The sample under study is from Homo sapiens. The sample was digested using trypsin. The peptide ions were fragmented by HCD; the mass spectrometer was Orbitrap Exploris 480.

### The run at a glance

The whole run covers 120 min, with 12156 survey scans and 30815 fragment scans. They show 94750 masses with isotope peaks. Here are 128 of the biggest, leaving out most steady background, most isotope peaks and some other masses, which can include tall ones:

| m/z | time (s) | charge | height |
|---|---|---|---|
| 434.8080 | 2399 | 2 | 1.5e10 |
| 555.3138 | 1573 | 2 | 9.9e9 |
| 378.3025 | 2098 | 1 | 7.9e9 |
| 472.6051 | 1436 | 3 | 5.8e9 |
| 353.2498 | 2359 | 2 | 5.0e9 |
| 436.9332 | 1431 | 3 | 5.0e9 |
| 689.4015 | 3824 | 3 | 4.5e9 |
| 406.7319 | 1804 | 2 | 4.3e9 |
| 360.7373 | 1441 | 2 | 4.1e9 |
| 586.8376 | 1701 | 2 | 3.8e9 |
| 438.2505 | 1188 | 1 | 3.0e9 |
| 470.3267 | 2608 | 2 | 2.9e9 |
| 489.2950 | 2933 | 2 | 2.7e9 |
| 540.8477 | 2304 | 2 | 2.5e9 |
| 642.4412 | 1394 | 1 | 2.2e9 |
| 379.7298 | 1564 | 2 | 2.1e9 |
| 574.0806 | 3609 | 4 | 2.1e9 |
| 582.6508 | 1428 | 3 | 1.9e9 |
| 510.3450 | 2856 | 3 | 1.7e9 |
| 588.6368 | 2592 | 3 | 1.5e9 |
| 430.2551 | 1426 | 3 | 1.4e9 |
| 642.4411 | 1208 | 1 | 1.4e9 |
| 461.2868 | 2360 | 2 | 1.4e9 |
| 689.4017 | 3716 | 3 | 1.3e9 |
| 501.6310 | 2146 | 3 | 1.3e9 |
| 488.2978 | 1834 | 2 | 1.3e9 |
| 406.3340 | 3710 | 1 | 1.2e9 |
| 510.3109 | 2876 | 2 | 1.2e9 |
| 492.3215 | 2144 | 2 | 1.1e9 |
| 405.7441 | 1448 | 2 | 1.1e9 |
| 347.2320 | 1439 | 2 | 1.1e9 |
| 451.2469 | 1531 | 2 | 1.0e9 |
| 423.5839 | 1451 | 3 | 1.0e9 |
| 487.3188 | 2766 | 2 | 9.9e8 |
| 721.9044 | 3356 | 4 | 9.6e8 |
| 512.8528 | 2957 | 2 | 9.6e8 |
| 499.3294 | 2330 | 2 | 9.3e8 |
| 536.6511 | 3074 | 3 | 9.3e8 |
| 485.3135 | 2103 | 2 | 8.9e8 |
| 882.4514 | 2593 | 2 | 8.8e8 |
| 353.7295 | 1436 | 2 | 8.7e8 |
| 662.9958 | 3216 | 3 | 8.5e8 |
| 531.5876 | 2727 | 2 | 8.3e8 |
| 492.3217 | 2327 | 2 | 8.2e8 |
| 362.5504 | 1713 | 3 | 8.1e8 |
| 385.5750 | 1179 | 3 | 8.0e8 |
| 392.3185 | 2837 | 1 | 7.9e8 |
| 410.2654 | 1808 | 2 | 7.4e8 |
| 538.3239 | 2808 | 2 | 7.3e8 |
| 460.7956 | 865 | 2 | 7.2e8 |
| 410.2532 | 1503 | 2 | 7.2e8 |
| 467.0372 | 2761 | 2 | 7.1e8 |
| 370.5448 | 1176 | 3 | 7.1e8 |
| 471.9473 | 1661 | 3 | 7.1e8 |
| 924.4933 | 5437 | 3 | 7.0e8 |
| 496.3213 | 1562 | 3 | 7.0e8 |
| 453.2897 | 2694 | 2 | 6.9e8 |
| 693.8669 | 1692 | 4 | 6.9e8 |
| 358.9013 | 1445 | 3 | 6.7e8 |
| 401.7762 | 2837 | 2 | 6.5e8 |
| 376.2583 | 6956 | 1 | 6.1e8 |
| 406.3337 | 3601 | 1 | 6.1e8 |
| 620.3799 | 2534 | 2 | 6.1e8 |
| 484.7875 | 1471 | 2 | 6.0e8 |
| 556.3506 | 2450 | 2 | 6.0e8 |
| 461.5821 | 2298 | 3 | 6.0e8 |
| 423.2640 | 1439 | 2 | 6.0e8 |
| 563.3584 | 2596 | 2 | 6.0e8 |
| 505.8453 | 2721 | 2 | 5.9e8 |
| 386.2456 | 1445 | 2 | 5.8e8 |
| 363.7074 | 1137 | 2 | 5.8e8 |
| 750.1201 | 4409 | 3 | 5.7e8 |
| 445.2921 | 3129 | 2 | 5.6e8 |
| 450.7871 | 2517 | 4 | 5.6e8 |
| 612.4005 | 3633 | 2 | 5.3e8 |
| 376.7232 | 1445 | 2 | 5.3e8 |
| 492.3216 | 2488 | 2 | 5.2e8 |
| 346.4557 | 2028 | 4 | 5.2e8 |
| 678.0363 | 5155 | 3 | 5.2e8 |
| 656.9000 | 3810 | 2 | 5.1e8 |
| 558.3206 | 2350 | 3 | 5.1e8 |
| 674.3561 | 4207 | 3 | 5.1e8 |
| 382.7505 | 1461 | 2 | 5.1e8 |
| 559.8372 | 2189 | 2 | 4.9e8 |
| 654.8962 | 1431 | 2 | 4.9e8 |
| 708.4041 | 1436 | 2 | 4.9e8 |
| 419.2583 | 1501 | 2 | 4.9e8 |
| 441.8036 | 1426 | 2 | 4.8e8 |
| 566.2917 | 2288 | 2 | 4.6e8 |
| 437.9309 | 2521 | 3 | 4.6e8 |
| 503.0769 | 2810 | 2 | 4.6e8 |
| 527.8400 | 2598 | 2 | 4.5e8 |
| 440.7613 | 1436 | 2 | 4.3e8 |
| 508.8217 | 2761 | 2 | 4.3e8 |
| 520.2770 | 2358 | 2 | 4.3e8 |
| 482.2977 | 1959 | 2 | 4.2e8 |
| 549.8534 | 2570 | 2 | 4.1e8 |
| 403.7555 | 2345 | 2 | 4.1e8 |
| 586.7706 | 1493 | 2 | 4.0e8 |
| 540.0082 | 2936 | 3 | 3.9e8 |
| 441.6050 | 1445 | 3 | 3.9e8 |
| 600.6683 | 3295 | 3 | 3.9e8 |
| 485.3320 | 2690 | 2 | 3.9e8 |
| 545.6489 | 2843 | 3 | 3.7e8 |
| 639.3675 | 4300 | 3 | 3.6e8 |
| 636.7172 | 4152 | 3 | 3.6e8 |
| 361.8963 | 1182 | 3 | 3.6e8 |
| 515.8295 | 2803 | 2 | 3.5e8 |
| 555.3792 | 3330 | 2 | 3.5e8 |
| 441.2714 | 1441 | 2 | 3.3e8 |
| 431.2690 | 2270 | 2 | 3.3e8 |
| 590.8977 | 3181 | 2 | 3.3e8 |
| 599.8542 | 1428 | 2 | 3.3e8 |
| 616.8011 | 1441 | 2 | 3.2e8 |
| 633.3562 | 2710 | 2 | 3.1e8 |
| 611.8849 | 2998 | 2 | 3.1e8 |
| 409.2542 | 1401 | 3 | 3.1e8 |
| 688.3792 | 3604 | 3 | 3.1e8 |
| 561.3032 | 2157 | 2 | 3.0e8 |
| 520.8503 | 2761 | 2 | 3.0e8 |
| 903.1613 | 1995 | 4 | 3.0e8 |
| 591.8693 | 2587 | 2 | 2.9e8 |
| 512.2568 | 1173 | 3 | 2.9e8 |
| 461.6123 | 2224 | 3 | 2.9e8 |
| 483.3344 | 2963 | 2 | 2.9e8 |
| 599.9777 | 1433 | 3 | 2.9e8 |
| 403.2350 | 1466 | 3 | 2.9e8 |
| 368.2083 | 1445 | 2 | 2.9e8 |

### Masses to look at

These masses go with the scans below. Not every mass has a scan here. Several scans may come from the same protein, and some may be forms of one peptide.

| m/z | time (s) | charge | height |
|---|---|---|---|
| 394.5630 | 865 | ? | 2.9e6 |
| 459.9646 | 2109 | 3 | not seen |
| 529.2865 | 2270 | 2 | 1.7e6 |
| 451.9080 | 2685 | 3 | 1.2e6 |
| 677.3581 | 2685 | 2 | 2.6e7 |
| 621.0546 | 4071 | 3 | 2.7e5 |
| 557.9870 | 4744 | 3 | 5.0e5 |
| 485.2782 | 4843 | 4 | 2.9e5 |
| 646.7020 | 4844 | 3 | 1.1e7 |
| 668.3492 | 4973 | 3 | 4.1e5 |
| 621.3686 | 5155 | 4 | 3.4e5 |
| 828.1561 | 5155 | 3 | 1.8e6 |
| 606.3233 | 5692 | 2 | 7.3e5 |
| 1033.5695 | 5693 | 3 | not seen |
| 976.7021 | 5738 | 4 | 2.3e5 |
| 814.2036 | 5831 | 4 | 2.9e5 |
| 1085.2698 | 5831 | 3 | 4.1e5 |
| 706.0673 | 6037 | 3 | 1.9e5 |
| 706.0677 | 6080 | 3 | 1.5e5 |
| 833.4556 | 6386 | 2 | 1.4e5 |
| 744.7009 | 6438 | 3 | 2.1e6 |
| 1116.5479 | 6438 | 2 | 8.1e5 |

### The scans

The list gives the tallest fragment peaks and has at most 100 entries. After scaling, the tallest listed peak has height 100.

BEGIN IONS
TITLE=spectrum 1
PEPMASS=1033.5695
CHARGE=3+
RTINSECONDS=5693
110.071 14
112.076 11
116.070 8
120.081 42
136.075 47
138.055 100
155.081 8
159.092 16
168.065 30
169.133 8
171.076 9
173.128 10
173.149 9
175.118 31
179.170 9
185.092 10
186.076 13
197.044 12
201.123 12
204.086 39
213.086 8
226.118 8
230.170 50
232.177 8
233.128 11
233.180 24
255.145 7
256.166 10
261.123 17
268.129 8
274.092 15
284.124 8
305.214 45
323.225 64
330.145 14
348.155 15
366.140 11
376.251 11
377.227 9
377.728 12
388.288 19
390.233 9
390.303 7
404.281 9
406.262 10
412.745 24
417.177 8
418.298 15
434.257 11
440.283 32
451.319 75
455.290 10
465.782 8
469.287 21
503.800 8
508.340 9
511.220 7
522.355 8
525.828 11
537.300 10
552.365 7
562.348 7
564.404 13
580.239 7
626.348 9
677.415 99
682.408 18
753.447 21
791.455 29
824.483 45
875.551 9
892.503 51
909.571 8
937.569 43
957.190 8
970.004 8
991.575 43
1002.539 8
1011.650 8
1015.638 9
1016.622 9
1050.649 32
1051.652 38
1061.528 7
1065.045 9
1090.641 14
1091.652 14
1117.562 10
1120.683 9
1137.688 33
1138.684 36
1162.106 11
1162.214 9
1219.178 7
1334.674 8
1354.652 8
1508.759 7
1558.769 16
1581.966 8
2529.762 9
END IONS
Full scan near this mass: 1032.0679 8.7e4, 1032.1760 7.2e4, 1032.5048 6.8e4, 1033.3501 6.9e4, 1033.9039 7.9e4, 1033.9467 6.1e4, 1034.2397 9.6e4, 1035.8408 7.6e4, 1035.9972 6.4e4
Annotation:
677.415	y3
791.455	y4
892.503	y5
991.575	y6
1090.641	y7
682.408	b3
753.447	b4
824.483	b5
937.569	b6
1050.649	b7
1137.688	b8
562.348	y2-H2O
440.283	a1
909.571	a6
256.166	IAA internal
330.145	SPY-H2O internal
348.155	SPY internal
511.220	PYSY internal
136.075	immonium Y
305.214	tag ion
1051.652	b7 isotope
1091.652	y7 isotope
1138.684	b8 isotope
First choice: (+304.21)-YTIAALLSPYSYSTTAVVTNPK(+304.21)E at M+1 [0.99]

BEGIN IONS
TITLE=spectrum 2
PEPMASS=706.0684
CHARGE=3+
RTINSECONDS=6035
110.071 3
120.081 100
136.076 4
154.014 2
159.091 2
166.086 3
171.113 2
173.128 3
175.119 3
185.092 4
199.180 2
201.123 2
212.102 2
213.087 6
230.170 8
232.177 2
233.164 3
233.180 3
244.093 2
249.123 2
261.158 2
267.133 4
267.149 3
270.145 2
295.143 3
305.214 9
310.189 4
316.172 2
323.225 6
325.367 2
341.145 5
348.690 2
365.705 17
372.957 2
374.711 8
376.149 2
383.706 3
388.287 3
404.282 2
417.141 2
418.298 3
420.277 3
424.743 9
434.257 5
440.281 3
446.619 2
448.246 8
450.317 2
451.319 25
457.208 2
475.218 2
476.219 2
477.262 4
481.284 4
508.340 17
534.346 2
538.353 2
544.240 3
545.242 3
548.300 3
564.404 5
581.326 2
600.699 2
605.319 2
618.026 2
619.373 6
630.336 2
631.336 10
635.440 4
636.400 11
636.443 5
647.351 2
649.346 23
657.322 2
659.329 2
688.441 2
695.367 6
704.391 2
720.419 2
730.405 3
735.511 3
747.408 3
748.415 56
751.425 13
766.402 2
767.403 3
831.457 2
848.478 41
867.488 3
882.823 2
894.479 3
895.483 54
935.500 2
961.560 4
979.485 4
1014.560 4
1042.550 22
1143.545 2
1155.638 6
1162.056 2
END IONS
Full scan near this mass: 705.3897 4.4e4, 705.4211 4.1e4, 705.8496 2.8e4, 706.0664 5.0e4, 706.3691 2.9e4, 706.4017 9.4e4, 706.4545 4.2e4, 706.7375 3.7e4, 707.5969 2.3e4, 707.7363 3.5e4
Annotation:
451.319	y1
508.340	y2
636.400	y3
751.425	y4
848.478	y5
424.743	y5^2
961.560	y6
481.284	y6^2
477.262	b2
548.300	b3
649.346	b4
748.415	b5
895.483	b6
1042.550	b7
1155.638	b8
619.373	y3-NH3
310.189	y3-NH3^2
831.457	y5-NH3
631.336	b4-H2O
730.405	b5-H2O
720.419	a5
867.488	a6
1014.560	a7
173.128	TV-CO internal
185.092	PN(+0.98)-CO internal
201.123	TV internal
213.087	PN(+0.98) internal
233.164	FI-CO internal
244.093	N(+0.98)Q internal
261.158	FI internal
267.149	FF-CO internal
295.143	FF internal
341.145	PN(+0.98)Q internal
120.081	immonium F
305.214	tag ion
First choice: (+304.21)-GDATVFFILPN(+0.98)QGK(+304.21) [0.98]

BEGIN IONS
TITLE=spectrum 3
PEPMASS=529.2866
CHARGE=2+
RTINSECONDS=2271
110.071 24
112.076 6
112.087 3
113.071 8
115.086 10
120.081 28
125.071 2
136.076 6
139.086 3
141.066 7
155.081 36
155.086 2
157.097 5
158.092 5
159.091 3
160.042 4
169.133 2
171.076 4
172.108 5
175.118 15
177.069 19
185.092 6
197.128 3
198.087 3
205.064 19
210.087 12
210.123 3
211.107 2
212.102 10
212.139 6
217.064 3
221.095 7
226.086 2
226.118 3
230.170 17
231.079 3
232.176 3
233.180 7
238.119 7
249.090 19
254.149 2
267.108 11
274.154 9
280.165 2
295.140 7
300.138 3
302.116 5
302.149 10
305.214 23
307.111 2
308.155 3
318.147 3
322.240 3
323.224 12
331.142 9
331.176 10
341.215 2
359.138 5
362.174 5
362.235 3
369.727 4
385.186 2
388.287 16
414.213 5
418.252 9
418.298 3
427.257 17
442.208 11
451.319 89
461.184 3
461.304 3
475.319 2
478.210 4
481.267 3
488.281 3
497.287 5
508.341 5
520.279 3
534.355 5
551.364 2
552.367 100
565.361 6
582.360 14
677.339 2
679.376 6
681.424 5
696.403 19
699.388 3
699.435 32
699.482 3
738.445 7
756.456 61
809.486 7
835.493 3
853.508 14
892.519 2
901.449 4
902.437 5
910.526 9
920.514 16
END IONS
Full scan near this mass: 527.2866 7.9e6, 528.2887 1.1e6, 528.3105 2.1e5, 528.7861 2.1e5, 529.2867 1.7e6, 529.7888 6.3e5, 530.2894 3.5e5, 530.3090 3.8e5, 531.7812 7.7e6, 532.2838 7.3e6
Annotation:
451.319	y1
552.367	y2
699.435	y3
756.456	y4
853.508	y5
427.257	y5^2
910.526	y6
205.064	b2
302.116	b3
359.138	b4
534.355	y2-H2O
681.424	y3-H2O
738.445	y4-H2O
369.727	y4-H2O^2
835.493	y5-H2O
418.252	y5-H2O^2
892.519	y6-H2O
141.066	b2-CH4SO
238.119	b3-CH4SO
295.140	b4-CH4SO
442.208	b5-CH4SO
177.069	a2
331.142	a4
497.287	precursor-CH4SO^2
520.279	precursor-H2O^2
155.081	GP internal
212.102	GPG internal
302.149	PGF internal
120.081	immonium F
305.214	tag ion
First choice: M(+15.99)GPGFTK(+304.21) [0.99]

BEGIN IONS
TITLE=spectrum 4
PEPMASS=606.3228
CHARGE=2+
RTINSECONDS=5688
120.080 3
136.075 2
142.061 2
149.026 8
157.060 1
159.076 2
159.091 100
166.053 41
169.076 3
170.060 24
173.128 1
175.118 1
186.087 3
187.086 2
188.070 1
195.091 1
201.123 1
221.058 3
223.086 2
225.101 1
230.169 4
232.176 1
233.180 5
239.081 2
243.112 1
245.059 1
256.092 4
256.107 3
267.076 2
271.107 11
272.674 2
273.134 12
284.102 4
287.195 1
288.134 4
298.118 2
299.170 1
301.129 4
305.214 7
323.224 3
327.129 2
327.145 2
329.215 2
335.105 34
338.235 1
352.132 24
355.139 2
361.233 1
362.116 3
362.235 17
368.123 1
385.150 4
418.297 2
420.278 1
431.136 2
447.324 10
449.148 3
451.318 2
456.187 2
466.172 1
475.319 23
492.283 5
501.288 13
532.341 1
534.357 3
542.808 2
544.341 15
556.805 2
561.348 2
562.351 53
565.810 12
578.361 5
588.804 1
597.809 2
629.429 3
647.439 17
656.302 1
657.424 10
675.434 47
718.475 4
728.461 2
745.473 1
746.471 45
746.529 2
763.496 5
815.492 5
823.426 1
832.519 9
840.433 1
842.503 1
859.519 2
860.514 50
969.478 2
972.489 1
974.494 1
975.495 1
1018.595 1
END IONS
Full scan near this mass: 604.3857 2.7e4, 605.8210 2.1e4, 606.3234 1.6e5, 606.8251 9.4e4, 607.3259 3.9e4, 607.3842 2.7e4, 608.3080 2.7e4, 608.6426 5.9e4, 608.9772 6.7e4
Annotation:
166.053	y1
352.132	y2
466.172	y3
362.235	b1
475.319	b2
562.351	b3
675.434	b4
746.471	b5
860.514	b6
288.134	y2-CH4SO
449.148	y3-NH3
544.341	b3-H2O
657.424	b4-H2O
728.461	b5-H2O
842.503	b6-H2O
447.324	a2
534.357	a3
647.439	a4
718.475	a5
832.519	a6
597.809	precursor-NH3^2
173.128	IS-CO internal
186.087	AN internal
201.123	IS internal
273.134	NW-CO internal
299.170	LAN internal
301.129	NW internal
159.091	immonium W
305.214	tag ion
First choice: (+304.21)-GISLANWM(+15.99) [0.98]

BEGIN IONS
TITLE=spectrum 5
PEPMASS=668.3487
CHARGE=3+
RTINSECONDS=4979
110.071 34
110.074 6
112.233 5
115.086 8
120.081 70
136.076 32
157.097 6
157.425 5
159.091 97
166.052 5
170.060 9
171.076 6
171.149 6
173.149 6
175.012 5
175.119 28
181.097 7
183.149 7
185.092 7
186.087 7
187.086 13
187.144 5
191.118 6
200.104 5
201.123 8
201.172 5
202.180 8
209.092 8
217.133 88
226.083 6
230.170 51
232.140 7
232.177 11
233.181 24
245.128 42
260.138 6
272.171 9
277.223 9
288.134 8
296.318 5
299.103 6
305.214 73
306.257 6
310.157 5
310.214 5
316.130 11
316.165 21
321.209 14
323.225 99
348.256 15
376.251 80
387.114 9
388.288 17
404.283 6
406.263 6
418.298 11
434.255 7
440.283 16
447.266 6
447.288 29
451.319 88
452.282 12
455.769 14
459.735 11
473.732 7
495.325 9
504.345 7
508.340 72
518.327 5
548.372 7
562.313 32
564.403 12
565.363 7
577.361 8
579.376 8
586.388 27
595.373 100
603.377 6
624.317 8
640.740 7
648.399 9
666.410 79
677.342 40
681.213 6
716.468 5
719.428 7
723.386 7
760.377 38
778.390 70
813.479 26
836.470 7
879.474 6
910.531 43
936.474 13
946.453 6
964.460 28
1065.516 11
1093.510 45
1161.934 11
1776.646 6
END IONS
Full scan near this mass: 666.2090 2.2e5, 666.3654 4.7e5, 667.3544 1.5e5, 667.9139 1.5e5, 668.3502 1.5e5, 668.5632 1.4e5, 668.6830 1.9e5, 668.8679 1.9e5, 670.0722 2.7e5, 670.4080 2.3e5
Annotation:
451.319	y1
508.340	y2
595.373	y3
666.410	y4
813.479	y5
910.531	y6
455.769	y6^2
376.251	b1
447.288	b2
562.313	b3
677.342	b4
778.390	b5
964.460	b6
1093.510	b7
577.361	y3-H2O
648.399	y4-H2O
760.377	b5-H2O
946.453	b6-H2O
348.256	a1
936.474	a6
1065.516	a7
217.133	PF-CO internal
245.128	PF internal
260.138	TW-CO internal
288.134	TW internal
316.130	WE internal
316.165	PFA internal
120.081	immonium F
159.091	immonium W
305.214	tag ion
First choice: (+304.21)-AADDTWEPFASGK(+304.21) [0.99]

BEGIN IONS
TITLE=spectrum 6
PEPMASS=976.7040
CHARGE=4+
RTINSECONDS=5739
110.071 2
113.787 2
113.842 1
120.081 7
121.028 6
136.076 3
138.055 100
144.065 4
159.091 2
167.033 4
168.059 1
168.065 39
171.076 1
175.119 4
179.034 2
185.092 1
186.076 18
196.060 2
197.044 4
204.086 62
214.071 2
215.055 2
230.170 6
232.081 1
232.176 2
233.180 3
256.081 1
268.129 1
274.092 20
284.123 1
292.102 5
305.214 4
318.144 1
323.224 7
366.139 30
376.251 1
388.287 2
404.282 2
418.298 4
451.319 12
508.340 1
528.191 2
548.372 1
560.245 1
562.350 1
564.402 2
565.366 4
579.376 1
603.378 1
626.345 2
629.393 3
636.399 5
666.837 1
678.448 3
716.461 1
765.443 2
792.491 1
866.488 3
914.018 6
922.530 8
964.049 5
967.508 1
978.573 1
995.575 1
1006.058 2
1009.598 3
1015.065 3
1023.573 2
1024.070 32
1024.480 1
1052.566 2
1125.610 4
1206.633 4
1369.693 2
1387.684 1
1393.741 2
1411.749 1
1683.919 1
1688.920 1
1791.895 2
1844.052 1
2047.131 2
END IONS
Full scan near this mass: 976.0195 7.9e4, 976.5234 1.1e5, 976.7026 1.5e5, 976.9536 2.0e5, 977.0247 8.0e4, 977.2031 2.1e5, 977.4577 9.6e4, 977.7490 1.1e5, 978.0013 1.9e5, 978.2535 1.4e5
Annotation:
451.319	y1
579.376	y2
636.399	y3
765.443	y4
866.488	y5
1052.566	y6
418.298	b1
565.366	b2
678.448	b3
792.491	b4
978.573	b5
1393.741	b9
562.350	y2-NH3
138.055	oxonium HexNAc fragment
144.065	oxonium HexNAc fragment
168.065	oxonium HexNAc-2H2O
186.076	oxonium HexNAc-H2O
204.086	oxonium HexNAc
274.092	oxonium NeuAc-H2O
292.102	oxonium NeuAc
366.139	oxonium HexHexNAc
528.191	oxonium Hex2HexNAc
922.530	Y0^2
1024.070	Y1^2
1125.610	Y2^2
1206.633	Y3^2
1844.052	Y0
2047.131	Y1
120.081	immonium F
159.091	immonium W
305.214	tag ion
First choice: (+304.21)-LFLNWTEGQK(+304.21) plus an N-glycan near 2060 Da; its composition is open [0.90]

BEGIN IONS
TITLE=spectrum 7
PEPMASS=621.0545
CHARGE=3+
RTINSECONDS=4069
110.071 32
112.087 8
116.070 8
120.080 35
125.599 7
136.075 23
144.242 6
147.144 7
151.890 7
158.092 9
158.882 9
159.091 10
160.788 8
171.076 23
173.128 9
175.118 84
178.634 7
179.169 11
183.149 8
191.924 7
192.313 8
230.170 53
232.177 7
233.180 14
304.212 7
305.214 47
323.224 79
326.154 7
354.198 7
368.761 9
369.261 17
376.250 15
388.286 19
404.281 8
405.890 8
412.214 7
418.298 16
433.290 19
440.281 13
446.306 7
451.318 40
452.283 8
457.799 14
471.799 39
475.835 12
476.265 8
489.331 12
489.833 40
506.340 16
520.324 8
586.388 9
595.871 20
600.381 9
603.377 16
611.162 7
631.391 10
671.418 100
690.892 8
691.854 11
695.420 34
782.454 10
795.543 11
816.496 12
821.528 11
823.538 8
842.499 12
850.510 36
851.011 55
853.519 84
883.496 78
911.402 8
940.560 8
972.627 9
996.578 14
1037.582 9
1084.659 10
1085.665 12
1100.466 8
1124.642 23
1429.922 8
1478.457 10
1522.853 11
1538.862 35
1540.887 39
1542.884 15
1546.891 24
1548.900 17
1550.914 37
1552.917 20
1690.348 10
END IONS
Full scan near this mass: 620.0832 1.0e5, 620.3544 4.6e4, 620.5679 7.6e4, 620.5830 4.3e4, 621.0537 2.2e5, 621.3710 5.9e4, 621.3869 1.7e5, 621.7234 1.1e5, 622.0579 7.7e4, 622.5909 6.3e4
Annotation:
175.118	y1
600.381	y5
671.418	y6
883.496	y8
996.578	y9
1124.642	y10
369.261	b1^2
433.290	b2^2
489.833	b3^2
595.871	b5^2
631.391	b6^2
695.420	b7^2
158.092	y1-NH3
112.087	immonium R-NH3
305.214	tag ion
First choice: (+304.21)-K(+304.21)QLPDAQLLAR [0.99]

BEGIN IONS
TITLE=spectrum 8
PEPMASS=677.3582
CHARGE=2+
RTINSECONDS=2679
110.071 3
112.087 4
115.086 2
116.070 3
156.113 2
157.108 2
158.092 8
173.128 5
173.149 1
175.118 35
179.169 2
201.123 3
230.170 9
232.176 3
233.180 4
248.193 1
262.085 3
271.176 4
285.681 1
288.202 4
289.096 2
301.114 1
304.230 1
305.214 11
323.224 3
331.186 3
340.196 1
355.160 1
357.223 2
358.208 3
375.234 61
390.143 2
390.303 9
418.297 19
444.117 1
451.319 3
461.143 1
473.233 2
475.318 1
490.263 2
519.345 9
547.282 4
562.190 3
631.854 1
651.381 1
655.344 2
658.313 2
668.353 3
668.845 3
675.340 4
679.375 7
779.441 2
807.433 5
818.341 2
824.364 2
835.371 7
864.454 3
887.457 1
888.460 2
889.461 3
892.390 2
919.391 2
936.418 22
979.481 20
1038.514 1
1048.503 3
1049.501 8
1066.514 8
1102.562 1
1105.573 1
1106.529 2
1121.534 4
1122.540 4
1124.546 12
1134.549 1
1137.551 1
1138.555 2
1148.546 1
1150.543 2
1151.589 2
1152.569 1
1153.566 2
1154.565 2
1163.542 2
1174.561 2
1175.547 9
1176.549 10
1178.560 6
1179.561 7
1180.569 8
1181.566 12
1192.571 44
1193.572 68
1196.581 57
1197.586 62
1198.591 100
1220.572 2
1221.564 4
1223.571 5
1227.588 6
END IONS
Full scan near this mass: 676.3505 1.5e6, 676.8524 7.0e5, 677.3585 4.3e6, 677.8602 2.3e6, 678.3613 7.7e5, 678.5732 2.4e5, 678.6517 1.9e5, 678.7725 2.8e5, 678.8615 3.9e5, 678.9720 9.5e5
Annotation:
175.118	y1
288.202	y2
375.234	y3
490.263	y4
547.282	y5
675.340	y6
835.371	y7
936.418	y8
418.297	b1
519.345	b2
679.375	b3
807.433	b4
864.454	b5
979.481	b6
1066.514	b7
157.108	y1-H2O
158.092	y1-NH3
271.176	y2-NH3
357.223	y3-H2O
358.208	y3-NH3
473.233	y4-NH3
658.313	y6-NH3
818.341	y7-NH3
919.391	y8-NH3
1048.503	b7-H2O
390.303	a1
651.381	a3
779.441	a4
1038.514	a7
668.353	precursor-H2O^2
668.845	precursor-NH3^2
301.114	QGD internal
390.143	TC(+57.02)Q internal
461.143	C(+57.02)QGD internal
112.087	immonium R-NH3
305.214	tag ion
First choice: (+304.21)-ITC(+57.02)QGDSLR [0.99]

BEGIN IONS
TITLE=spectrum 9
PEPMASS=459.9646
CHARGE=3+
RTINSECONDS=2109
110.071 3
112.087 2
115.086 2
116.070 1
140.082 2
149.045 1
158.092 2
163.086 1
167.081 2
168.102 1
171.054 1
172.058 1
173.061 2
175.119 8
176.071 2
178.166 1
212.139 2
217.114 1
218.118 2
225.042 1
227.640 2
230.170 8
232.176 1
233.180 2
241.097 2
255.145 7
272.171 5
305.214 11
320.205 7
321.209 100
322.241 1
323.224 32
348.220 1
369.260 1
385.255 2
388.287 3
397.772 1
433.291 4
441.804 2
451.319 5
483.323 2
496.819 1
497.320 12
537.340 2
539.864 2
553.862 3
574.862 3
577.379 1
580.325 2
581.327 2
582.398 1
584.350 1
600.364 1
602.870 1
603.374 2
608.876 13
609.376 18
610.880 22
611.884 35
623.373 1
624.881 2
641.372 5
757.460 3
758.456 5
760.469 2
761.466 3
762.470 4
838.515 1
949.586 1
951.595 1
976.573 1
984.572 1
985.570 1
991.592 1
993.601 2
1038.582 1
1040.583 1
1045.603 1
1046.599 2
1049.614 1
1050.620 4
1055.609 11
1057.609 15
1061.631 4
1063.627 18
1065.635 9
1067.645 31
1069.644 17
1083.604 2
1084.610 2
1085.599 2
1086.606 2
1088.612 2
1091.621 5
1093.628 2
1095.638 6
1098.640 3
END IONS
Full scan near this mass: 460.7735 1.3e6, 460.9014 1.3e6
Annotation:
175.119	y1
272.171	y2
385.255	y3
584.350	y5
641.372	y6
369.260	b1^2
397.772	b2^2
433.291	b3^2
497.320	b4^2
553.862	b5^2
158.092	y1-NH3
255.145	y2-NH3
112.087	immonium R-NH3
305.214	tag ion
First choice: (+304.21)-K(+304.21)GAQLPR [0.90]

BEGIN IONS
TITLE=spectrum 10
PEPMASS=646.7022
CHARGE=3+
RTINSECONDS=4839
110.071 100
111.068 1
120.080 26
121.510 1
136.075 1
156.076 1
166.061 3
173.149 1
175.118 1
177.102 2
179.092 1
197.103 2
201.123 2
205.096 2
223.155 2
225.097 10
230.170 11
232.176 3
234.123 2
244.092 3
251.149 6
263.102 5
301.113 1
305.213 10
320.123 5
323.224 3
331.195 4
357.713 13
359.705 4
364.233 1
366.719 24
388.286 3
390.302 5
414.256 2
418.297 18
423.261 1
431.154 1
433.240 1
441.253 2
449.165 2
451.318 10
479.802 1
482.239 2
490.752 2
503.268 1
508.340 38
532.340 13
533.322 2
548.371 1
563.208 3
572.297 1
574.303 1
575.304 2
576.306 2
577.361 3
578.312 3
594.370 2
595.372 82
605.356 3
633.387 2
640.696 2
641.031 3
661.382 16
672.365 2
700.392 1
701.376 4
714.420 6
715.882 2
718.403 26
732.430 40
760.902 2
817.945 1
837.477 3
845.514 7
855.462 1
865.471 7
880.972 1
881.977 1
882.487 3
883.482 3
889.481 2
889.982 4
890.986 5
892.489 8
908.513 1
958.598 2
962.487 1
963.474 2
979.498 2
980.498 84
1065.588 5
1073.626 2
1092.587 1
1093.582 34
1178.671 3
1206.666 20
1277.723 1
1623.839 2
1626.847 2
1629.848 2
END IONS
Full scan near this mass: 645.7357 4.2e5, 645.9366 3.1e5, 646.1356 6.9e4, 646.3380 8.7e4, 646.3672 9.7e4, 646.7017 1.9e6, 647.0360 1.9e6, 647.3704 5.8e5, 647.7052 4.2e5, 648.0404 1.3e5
Annotation:
451.318	y1
508.340	y2
595.372	y3
732.430	y4
366.719	y4^2
845.514	y5
423.261	y5^2
958.598	y6
479.802	y6^2
1073.626	y7
1277.723	y9
760.902	y11^2
418.297	b1
532.340	b2
661.382	b3
718.403	b4
865.471	b5
980.498	b6
1093.582	b7
1206.666	b8
672.365	b9^2
715.882	b10^2
577.361	y3-H2O
714.420	y4-H2O
357.713	y4-H2O^2
414.256	y5-H2O^2
700.392	b4-H2O
701.376	b4-NH3
962.487	b6-H2O
963.474	b6-NH3
390.302	a1
633.387	a3
837.477	a5
1065.588	a7
1178.671	a8
640.696	precursor-H2O^3
641.031	precursor-NH3^3
177.102	GF-CO internal
197.103	HS-CO internal
205.096	GF internal
223.155	LH-CO internal
225.097	HS internal
244.092	NE internal
251.149	LH internal
263.102	FD internal
301.113	NEG internal
320.123	GFD internal
364.233	LLH internal
449.165	EGFD internal
110.071	immonium H
120.080	immonium F
305.213	tag ion
First choice: (+304.21)-INEGFDLLHSGK(+304.21) [0.99]

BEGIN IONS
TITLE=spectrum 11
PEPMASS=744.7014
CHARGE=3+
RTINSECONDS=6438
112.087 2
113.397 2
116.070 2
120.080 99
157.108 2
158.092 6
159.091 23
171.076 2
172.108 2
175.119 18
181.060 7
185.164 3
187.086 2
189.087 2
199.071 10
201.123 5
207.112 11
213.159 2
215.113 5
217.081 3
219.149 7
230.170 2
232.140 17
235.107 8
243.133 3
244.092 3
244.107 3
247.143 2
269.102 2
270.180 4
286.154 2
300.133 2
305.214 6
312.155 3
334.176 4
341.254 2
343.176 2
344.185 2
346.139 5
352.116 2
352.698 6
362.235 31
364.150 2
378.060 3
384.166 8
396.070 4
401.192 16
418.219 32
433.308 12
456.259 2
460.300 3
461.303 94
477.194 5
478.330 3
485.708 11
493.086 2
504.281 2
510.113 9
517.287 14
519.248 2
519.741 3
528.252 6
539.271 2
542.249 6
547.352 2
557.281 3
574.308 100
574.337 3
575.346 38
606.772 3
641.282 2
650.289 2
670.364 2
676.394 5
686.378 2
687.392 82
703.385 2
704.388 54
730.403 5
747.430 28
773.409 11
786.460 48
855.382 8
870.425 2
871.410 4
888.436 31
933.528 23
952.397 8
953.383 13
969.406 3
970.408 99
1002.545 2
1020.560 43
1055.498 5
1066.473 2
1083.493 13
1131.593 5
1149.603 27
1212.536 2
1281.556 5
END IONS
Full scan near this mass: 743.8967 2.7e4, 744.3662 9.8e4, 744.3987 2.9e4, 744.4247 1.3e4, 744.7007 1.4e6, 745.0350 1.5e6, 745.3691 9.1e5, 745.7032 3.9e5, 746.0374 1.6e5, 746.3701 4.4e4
Annotation:
175.119	y1
232.140	y2
418.219	y3
517.287	y4
574.308	y5
687.392	y6
786.460	y7
933.528	y8
1020.560	y9
1149.603	y10
362.235	b1
461.303	b2
575.346	b3
704.388	b4
855.382	b5
970.408	b6
1083.493	b7
1212.536	b8
157.108	y1-H2O
158.092	y1-NH3
215.113	y2-NH3
401.192	y3-NH3
557.281	y5-NH3
670.364	y6-NH3
1002.545	y9-H2O
1131.593	y10-H2O
686.378	b4-H2O
952.397	b6-H2O
953.383	b6-NH3
1066.473	b7-NH3
1281.556	b9-H2O
433.308	a2
547.352	a3
676.394	a4
1055.498	a7
185.164	VL-CO internal
189.087	ES-CO internal
199.071	ES-H2O internal
207.112	SF-CO internal
213.159	VL internal
217.081	ES internal
219.149	FV-CO internal
235.107	SF internal
243.133	IE internal
244.092	NE internal
244.107	WG internal
247.143	FV internal
270.180	VLG internal
286.154	VW internal
334.176	SFV internal
343.176	GVW internal
346.139	ESF-H2O internal
364.150	ESF internal
378.060	EC(+47.98)D-H2O internal
396.070	EC(+47.98)D internal
456.259	LGVW internal
510.113	NEC(+47.98)D internal
112.087	immonium R-NH3
120.080	immonium F
159.091	immonium W
305.214	tag ion
First choice: (+304.21)-GVNEC(+47.98)DIESFVLGVWGR [0.90]

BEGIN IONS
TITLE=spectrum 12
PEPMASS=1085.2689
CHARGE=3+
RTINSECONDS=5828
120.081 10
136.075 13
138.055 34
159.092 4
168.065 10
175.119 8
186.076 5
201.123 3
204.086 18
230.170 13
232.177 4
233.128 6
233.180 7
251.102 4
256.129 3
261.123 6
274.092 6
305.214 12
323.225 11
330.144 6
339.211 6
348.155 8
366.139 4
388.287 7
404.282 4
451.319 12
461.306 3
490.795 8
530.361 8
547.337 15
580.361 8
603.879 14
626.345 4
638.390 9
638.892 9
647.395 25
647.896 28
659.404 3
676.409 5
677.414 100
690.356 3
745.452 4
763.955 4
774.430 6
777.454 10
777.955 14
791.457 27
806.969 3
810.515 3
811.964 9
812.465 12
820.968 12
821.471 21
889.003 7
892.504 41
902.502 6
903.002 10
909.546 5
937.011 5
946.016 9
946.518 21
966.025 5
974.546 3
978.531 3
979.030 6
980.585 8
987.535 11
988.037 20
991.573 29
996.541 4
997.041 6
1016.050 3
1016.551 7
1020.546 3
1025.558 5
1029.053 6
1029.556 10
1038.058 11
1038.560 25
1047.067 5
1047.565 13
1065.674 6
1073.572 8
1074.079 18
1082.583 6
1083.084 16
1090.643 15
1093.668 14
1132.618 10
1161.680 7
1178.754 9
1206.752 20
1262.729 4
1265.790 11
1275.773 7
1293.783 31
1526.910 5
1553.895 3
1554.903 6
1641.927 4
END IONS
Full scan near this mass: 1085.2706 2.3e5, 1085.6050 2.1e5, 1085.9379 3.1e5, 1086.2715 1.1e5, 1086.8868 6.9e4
Annotation:
580.361	y2
677.414	y3
339.211	y3^2
791.457	y4
892.504	y5
991.573	y6
1090.643	y7
1161.680	y8
1262.729	y9
909.546	b5
980.585	b6
490.795	b6^2
1093.668	b7
547.337	b7^2
1206.752	b8
603.879	b8^2
1293.783	b9
647.395	b9^2
1553.895	b11
777.454	b11^2
820.968	b12^2
902.502	b13^2
946.016	b14^2
996.541	b15^2
1047.067	b16^2
1082.583	b17^2
659.404	y3-H2O
774.430	y4-NH3
974.546	y6-NH3
1275.773	b9-H2O
638.390	b9-H2O^2
811.964	b12-H2O^2
937.011	b14-H2O^2
987.535	b15-H2O^2
1038.058	b16-H2O^2
1038.560	b16-NH3^2
1073.572	b17-H2O^2
1074.079	b17-NH3^2
1065.674	a7
1178.754	a8
1265.790	a9
201.123	LS internal
233.128	PY-CO internal
251.102	YS internal
261.123	PY internal
330.144	SPY-H2O internal
348.155	SPY internal
530.361	PK(+304.21) internal
745.452	TNPK(+304.21) internal
136.075	immonium Y
305.214	tag ion
638.892	b9-H2O^2 isotope
647.896	b9^2 isotope
777.955	b11^2 isotope
812.465	b12-H2O^2 isotope
821.471	b12^2 isotope
903.002	b13^2 isotope
988.037	b15-H2O^2 isotope
997.041	b15^2 isotope
1554.903	b11 isotope
First choice: (+304.21)-RYTIAALLSPYSYSTTAVVTNPK(+304.21)E [0.99]

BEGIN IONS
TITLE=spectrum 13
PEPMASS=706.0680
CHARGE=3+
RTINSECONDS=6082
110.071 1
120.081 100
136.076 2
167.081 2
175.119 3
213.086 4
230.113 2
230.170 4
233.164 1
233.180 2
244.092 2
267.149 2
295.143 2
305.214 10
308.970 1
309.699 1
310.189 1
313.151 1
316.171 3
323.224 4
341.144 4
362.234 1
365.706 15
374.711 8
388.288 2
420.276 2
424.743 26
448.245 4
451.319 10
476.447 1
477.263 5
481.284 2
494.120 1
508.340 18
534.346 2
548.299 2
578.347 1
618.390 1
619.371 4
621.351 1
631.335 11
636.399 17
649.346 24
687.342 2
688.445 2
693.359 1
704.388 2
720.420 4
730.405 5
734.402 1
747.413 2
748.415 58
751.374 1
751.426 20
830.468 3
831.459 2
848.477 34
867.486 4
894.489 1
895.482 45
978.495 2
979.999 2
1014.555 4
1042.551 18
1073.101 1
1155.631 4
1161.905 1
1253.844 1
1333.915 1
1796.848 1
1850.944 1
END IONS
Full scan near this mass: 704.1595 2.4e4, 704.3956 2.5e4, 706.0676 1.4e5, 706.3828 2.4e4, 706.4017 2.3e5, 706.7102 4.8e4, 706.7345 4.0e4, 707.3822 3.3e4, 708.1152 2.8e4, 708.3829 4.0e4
Same precursor as scan 2. Recurring here: scan 2's b8, y1, y2, y3, y4, y5, y5^2 and y6^2.
Annotation:
451.319	y1
508.340	y2
636.399	y3
751.426	y4
848.477	y5
424.743	y5^2
481.284	y6^2
362.234	b1
477.263	b2
548.299	b3
649.346	b4
748.415	b5
895.482	b6
1042.551	b7
1155.631	b8
618.390	y3-H2O
619.371	y3-NH3
310.189	y3-NH3^2
734.402	y4-NH3
831.459	y5-NH3
631.335	b4-H2O
730.405	b5-H2O
621.351	a4
720.420	a5
867.486	a6
1014.555	a7
213.086	PN(+0.98) internal
244.092	N(+0.98)Q internal
267.149	FF-CO internal
295.143	FF internal
341.144	PN(+0.98)Q internal
120.081	immonium F
305.214	tag ion
First choice: (+304.21)-GDATVFFILPN(+0.98)QGK(+304.21) [0.99]

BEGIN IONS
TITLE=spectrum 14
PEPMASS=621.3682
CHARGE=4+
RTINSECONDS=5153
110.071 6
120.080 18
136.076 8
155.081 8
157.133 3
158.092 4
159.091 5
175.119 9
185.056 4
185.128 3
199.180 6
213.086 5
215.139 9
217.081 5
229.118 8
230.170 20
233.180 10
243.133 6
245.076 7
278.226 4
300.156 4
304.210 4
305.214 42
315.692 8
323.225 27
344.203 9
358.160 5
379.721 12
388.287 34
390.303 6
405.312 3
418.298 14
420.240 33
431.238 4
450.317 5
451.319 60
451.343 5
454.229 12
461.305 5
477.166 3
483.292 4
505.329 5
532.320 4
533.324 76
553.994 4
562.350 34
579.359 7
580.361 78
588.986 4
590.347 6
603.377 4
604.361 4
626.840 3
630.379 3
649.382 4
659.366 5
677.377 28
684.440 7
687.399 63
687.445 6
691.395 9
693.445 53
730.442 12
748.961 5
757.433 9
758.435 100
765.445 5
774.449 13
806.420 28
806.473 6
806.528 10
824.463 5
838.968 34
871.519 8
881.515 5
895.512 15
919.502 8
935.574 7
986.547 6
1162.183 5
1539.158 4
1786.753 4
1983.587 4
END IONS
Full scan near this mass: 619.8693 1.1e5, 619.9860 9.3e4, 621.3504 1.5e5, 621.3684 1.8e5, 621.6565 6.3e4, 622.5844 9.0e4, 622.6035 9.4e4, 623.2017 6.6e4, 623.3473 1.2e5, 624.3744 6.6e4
Annotation:
451.319	y1
580.361	y2
693.445	y3
806.528	y4
935.574	y5
684.440	y6^2
748.961	y7^2
806.473	y8^2
420.240	b1
533.324	b2
630.379	b3
687.399	b4
758.435	b5
871.519	b6
986.547	b7
774.449	b9^2
838.968	b10^2
895.512	b11^2
562.350	y2-H2O
765.445	b9-H2O^2
505.329	a2
730.442	a5
155.081	PG internal
157.133	AL-CO internal
185.128	AL internal
215.139	EL-CO internal
217.081	DE-CO internal
229.118	LD internal
243.133	EL internal
245.076	DE internal
300.156	ALD internal
358.160	LDE internal
454.229	PGALD internal
659.366	DEK(+304.21)-H2O internal
677.377	DEK(+304.21) internal
691.395	EK(+304.21)E internal
806.420	DEK(+304.21)E internal
305.214	tag ion
First choice: (+304.21)-DLPGALDEK(+304.21)ELIEK(+304.21) [0.99]

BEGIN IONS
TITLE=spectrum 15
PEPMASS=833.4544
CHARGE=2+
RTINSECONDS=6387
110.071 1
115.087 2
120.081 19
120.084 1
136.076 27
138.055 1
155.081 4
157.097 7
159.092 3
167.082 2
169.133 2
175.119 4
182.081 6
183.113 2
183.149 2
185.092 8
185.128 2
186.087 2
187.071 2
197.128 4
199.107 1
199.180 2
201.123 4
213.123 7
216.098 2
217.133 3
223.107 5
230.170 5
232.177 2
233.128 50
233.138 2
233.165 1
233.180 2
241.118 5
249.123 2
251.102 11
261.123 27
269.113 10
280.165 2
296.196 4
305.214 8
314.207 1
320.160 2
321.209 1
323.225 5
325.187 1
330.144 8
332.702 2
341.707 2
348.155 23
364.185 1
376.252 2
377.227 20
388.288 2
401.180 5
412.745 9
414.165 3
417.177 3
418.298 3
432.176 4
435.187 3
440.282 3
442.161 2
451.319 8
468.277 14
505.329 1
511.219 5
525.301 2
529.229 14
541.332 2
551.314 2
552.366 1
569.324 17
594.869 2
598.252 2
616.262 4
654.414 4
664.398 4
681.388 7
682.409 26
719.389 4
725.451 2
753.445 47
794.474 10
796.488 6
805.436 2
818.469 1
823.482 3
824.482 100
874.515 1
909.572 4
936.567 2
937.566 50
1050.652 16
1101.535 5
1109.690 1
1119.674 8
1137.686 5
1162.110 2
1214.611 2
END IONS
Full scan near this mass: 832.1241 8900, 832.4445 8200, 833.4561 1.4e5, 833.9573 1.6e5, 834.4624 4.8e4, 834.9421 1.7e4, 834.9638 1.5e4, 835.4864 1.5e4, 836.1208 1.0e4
Annotation:
182.081	y1
269.113	y2
432.176	y3
529.229	y4
616.262	y5
468.277	b1
569.324	b2
682.409	b3
753.445	b4
824.482	b5
937.566	b6
1050.652	b7
1137.686	b8
251.102	y2-H2O
414.165	y3-H2O
511.219	y4-H2O
598.252	y5-H2O
551.314	b2-H2O
664.398	b3-H2O
1119.674	b8-H2O
440.282	a1
541.332	a2
654.414	a3
725.451	a4
796.488	a5
909.572	a6
1109.690	a8
157.097	SP-CO internal
167.082	SP-H2O internal
183.113	LS-H2O internal
185.092	SP internal
185.128	IA internal
201.123	LS internal
233.128	PY-CO internal
261.123	PY internal
296.196	LLS-H2O internal
314.207	LLS internal
330.144	SPY-H2O internal
348.155	SPY internal
435.187	SPYS internal
136.076	immonium Y
305.214	tag ion
First choice: (+304.21)-YTIAALLSPYSY [0.99]

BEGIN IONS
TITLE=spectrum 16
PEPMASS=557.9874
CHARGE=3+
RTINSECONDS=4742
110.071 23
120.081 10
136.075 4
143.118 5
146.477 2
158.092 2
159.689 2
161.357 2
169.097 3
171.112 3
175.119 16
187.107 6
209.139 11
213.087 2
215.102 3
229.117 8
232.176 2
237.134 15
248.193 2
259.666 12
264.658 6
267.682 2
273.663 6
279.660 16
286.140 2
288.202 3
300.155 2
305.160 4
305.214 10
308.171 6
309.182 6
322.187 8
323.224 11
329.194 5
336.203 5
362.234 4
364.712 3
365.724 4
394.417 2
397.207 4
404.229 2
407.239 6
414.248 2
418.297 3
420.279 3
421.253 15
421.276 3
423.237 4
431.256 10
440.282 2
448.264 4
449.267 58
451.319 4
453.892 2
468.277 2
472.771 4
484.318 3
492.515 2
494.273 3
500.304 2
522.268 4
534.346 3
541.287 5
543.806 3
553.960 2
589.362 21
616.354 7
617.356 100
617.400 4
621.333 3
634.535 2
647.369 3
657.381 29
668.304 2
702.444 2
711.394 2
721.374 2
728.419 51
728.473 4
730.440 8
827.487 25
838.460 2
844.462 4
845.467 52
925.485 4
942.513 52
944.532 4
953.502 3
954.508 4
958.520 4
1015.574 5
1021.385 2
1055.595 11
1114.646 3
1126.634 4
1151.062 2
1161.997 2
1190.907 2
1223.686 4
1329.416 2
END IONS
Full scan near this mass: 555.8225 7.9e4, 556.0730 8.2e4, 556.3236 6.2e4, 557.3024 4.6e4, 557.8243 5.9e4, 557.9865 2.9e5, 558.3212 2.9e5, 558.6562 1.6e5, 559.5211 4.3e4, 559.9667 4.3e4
Annotation:
175.119	y1
322.187	y2
421.253	y3
279.660	y4^2
657.381	y5
329.194	y5^2
728.419	y6
364.712	y6^2
827.487	y7
414.248	y7^2
942.513	y8
1055.595	y9
1126.634	y10
1223.686	y11
362.234	b1
449.267	b2
617.356	b4
730.440	b5
845.467	b6
944.532	b7
1015.574	b8
1114.646	b9
158.092	y1-NH3
305.160	y2-NH3
404.229	y3-NH3
541.287	y4-NH3
711.394	y6-NH3
925.485	y8-NH3
431.256	b2-H2O
421.276	a2
589.362	a4
702.444	a5
143.118	VA-CO internal
169.097	PA internal
171.112	VA internal
187.107	N(+0.98)V-CO internal
209.139	VH-CO internal
215.102	N(+0.98)V internal
229.117	IN(+0.98) internal
237.134	VH internal
286.140	N(+0.98)VA internal
300.155	AIN(+0.98) internal
308.171	AVH internal
336.203	VHV internal
397.207	PAIN(+0.98) internal
407.239	VAVH internal
110.071	immonium H
120.081	immonium F
305.214	tag ion
First choice: (+304.21)-GSPAIN(+0.98)VAVHVFR [0.99]

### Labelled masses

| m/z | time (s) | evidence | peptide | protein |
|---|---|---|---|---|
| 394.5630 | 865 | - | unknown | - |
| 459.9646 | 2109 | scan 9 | (+304.21)-K(+304.21)GAQLPR | PCK2 |
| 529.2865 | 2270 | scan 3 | M(+15.99)GPGFTK(+304.21) | PTGS1 |
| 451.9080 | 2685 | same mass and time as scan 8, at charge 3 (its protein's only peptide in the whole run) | (+304.21)-ITC(+57.02)QGDSLR | IGLV3-19 (rests on one peptide) |
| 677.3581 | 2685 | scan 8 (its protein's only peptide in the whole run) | (+304.21)-ITC(+57.02)QGDSLR | IGLV3-19 (rests on one peptide) |
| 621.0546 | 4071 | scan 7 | (+304.21)-K(+304.21)QLPDAQLLAR | PTGS1 |
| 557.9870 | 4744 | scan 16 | (+304.21)-GSPAIN(+0.98)VAVHVFR | TTR |
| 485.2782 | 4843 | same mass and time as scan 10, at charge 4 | (+304.21)-INEGFDLLHSGK(+304.21) | ADH1B (or a close relative) |
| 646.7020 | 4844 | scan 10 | (+304.21)-INEGFDLLHSGK(+304.21) | ADH1B (or a close relative) |
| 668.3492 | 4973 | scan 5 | (+304.21)-AADDTWEPFASGK(+304.21) | TTR |
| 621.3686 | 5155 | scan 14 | (+304.21)-DLPGALDEK(+304.21)ELIEK(+304.21) | ARL8A |
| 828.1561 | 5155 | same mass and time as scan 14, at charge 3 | (+304.21)-DLPGALDEK(+304.21)ELIEK(+304.21) | ARL8A |
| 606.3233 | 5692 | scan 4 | (+304.21)-GISLANWM(+15.99) | LYZ |
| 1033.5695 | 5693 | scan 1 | (+304.21)-YTIAALLSPYSYSTTAVVTNPK(+304.21)E at M+1 | TTR |
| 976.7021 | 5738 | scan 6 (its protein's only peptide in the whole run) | (+304.21)-LFLNWTEGQK(+304.21) with an N-glycan of about 2060 Da, composition not settled | PILRA (rests on one peptide) |
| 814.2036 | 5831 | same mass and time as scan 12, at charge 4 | (+304.21)-RYTIAALLSPYSYSTTAVVTNPK(+304.21)E | TTR |
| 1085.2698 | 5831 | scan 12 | (+304.21)-RYTIAALLSPYSYSTTAVVTNPK(+304.21)E | TTR |
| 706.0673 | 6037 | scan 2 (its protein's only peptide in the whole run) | (+304.21)-GDATVFFILPN(+0.98)QGK(+304.21) | SERPINA4 (rests on one peptide) |
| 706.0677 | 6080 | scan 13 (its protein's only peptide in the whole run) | (+304.21)-GDATVFFILPN(+0.98)QGK(+304.21) | SERPINA4 (rests on one peptide) |
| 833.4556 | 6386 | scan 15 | (+304.21)-YTIAALLSPYSY | TTR |
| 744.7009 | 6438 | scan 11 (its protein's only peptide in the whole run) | (+304.21)-GVNEC(+47.98)DIESFVLGVWGR | TINAGL1 (rests on one peptide) |
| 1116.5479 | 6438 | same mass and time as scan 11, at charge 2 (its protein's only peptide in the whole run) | (+304.21)-GVNEC(+47.98)DIESFVLGVWGR | TINAGL1 (rests on one peptide) |

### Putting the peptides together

- Scans 1, 5, 12, 15 and 16: 5 peptides of Transthyretin (TTR, P02766). These scans cover residues 42-54, 56-68 and 124-147 of its 147 residues.
- Scans 3 and 7: 2 peptides of Prostaglandin G/H synthase 1 (PTGS1, P23219). These scans cover residues 168-178 and 215-221 of its 599 residues.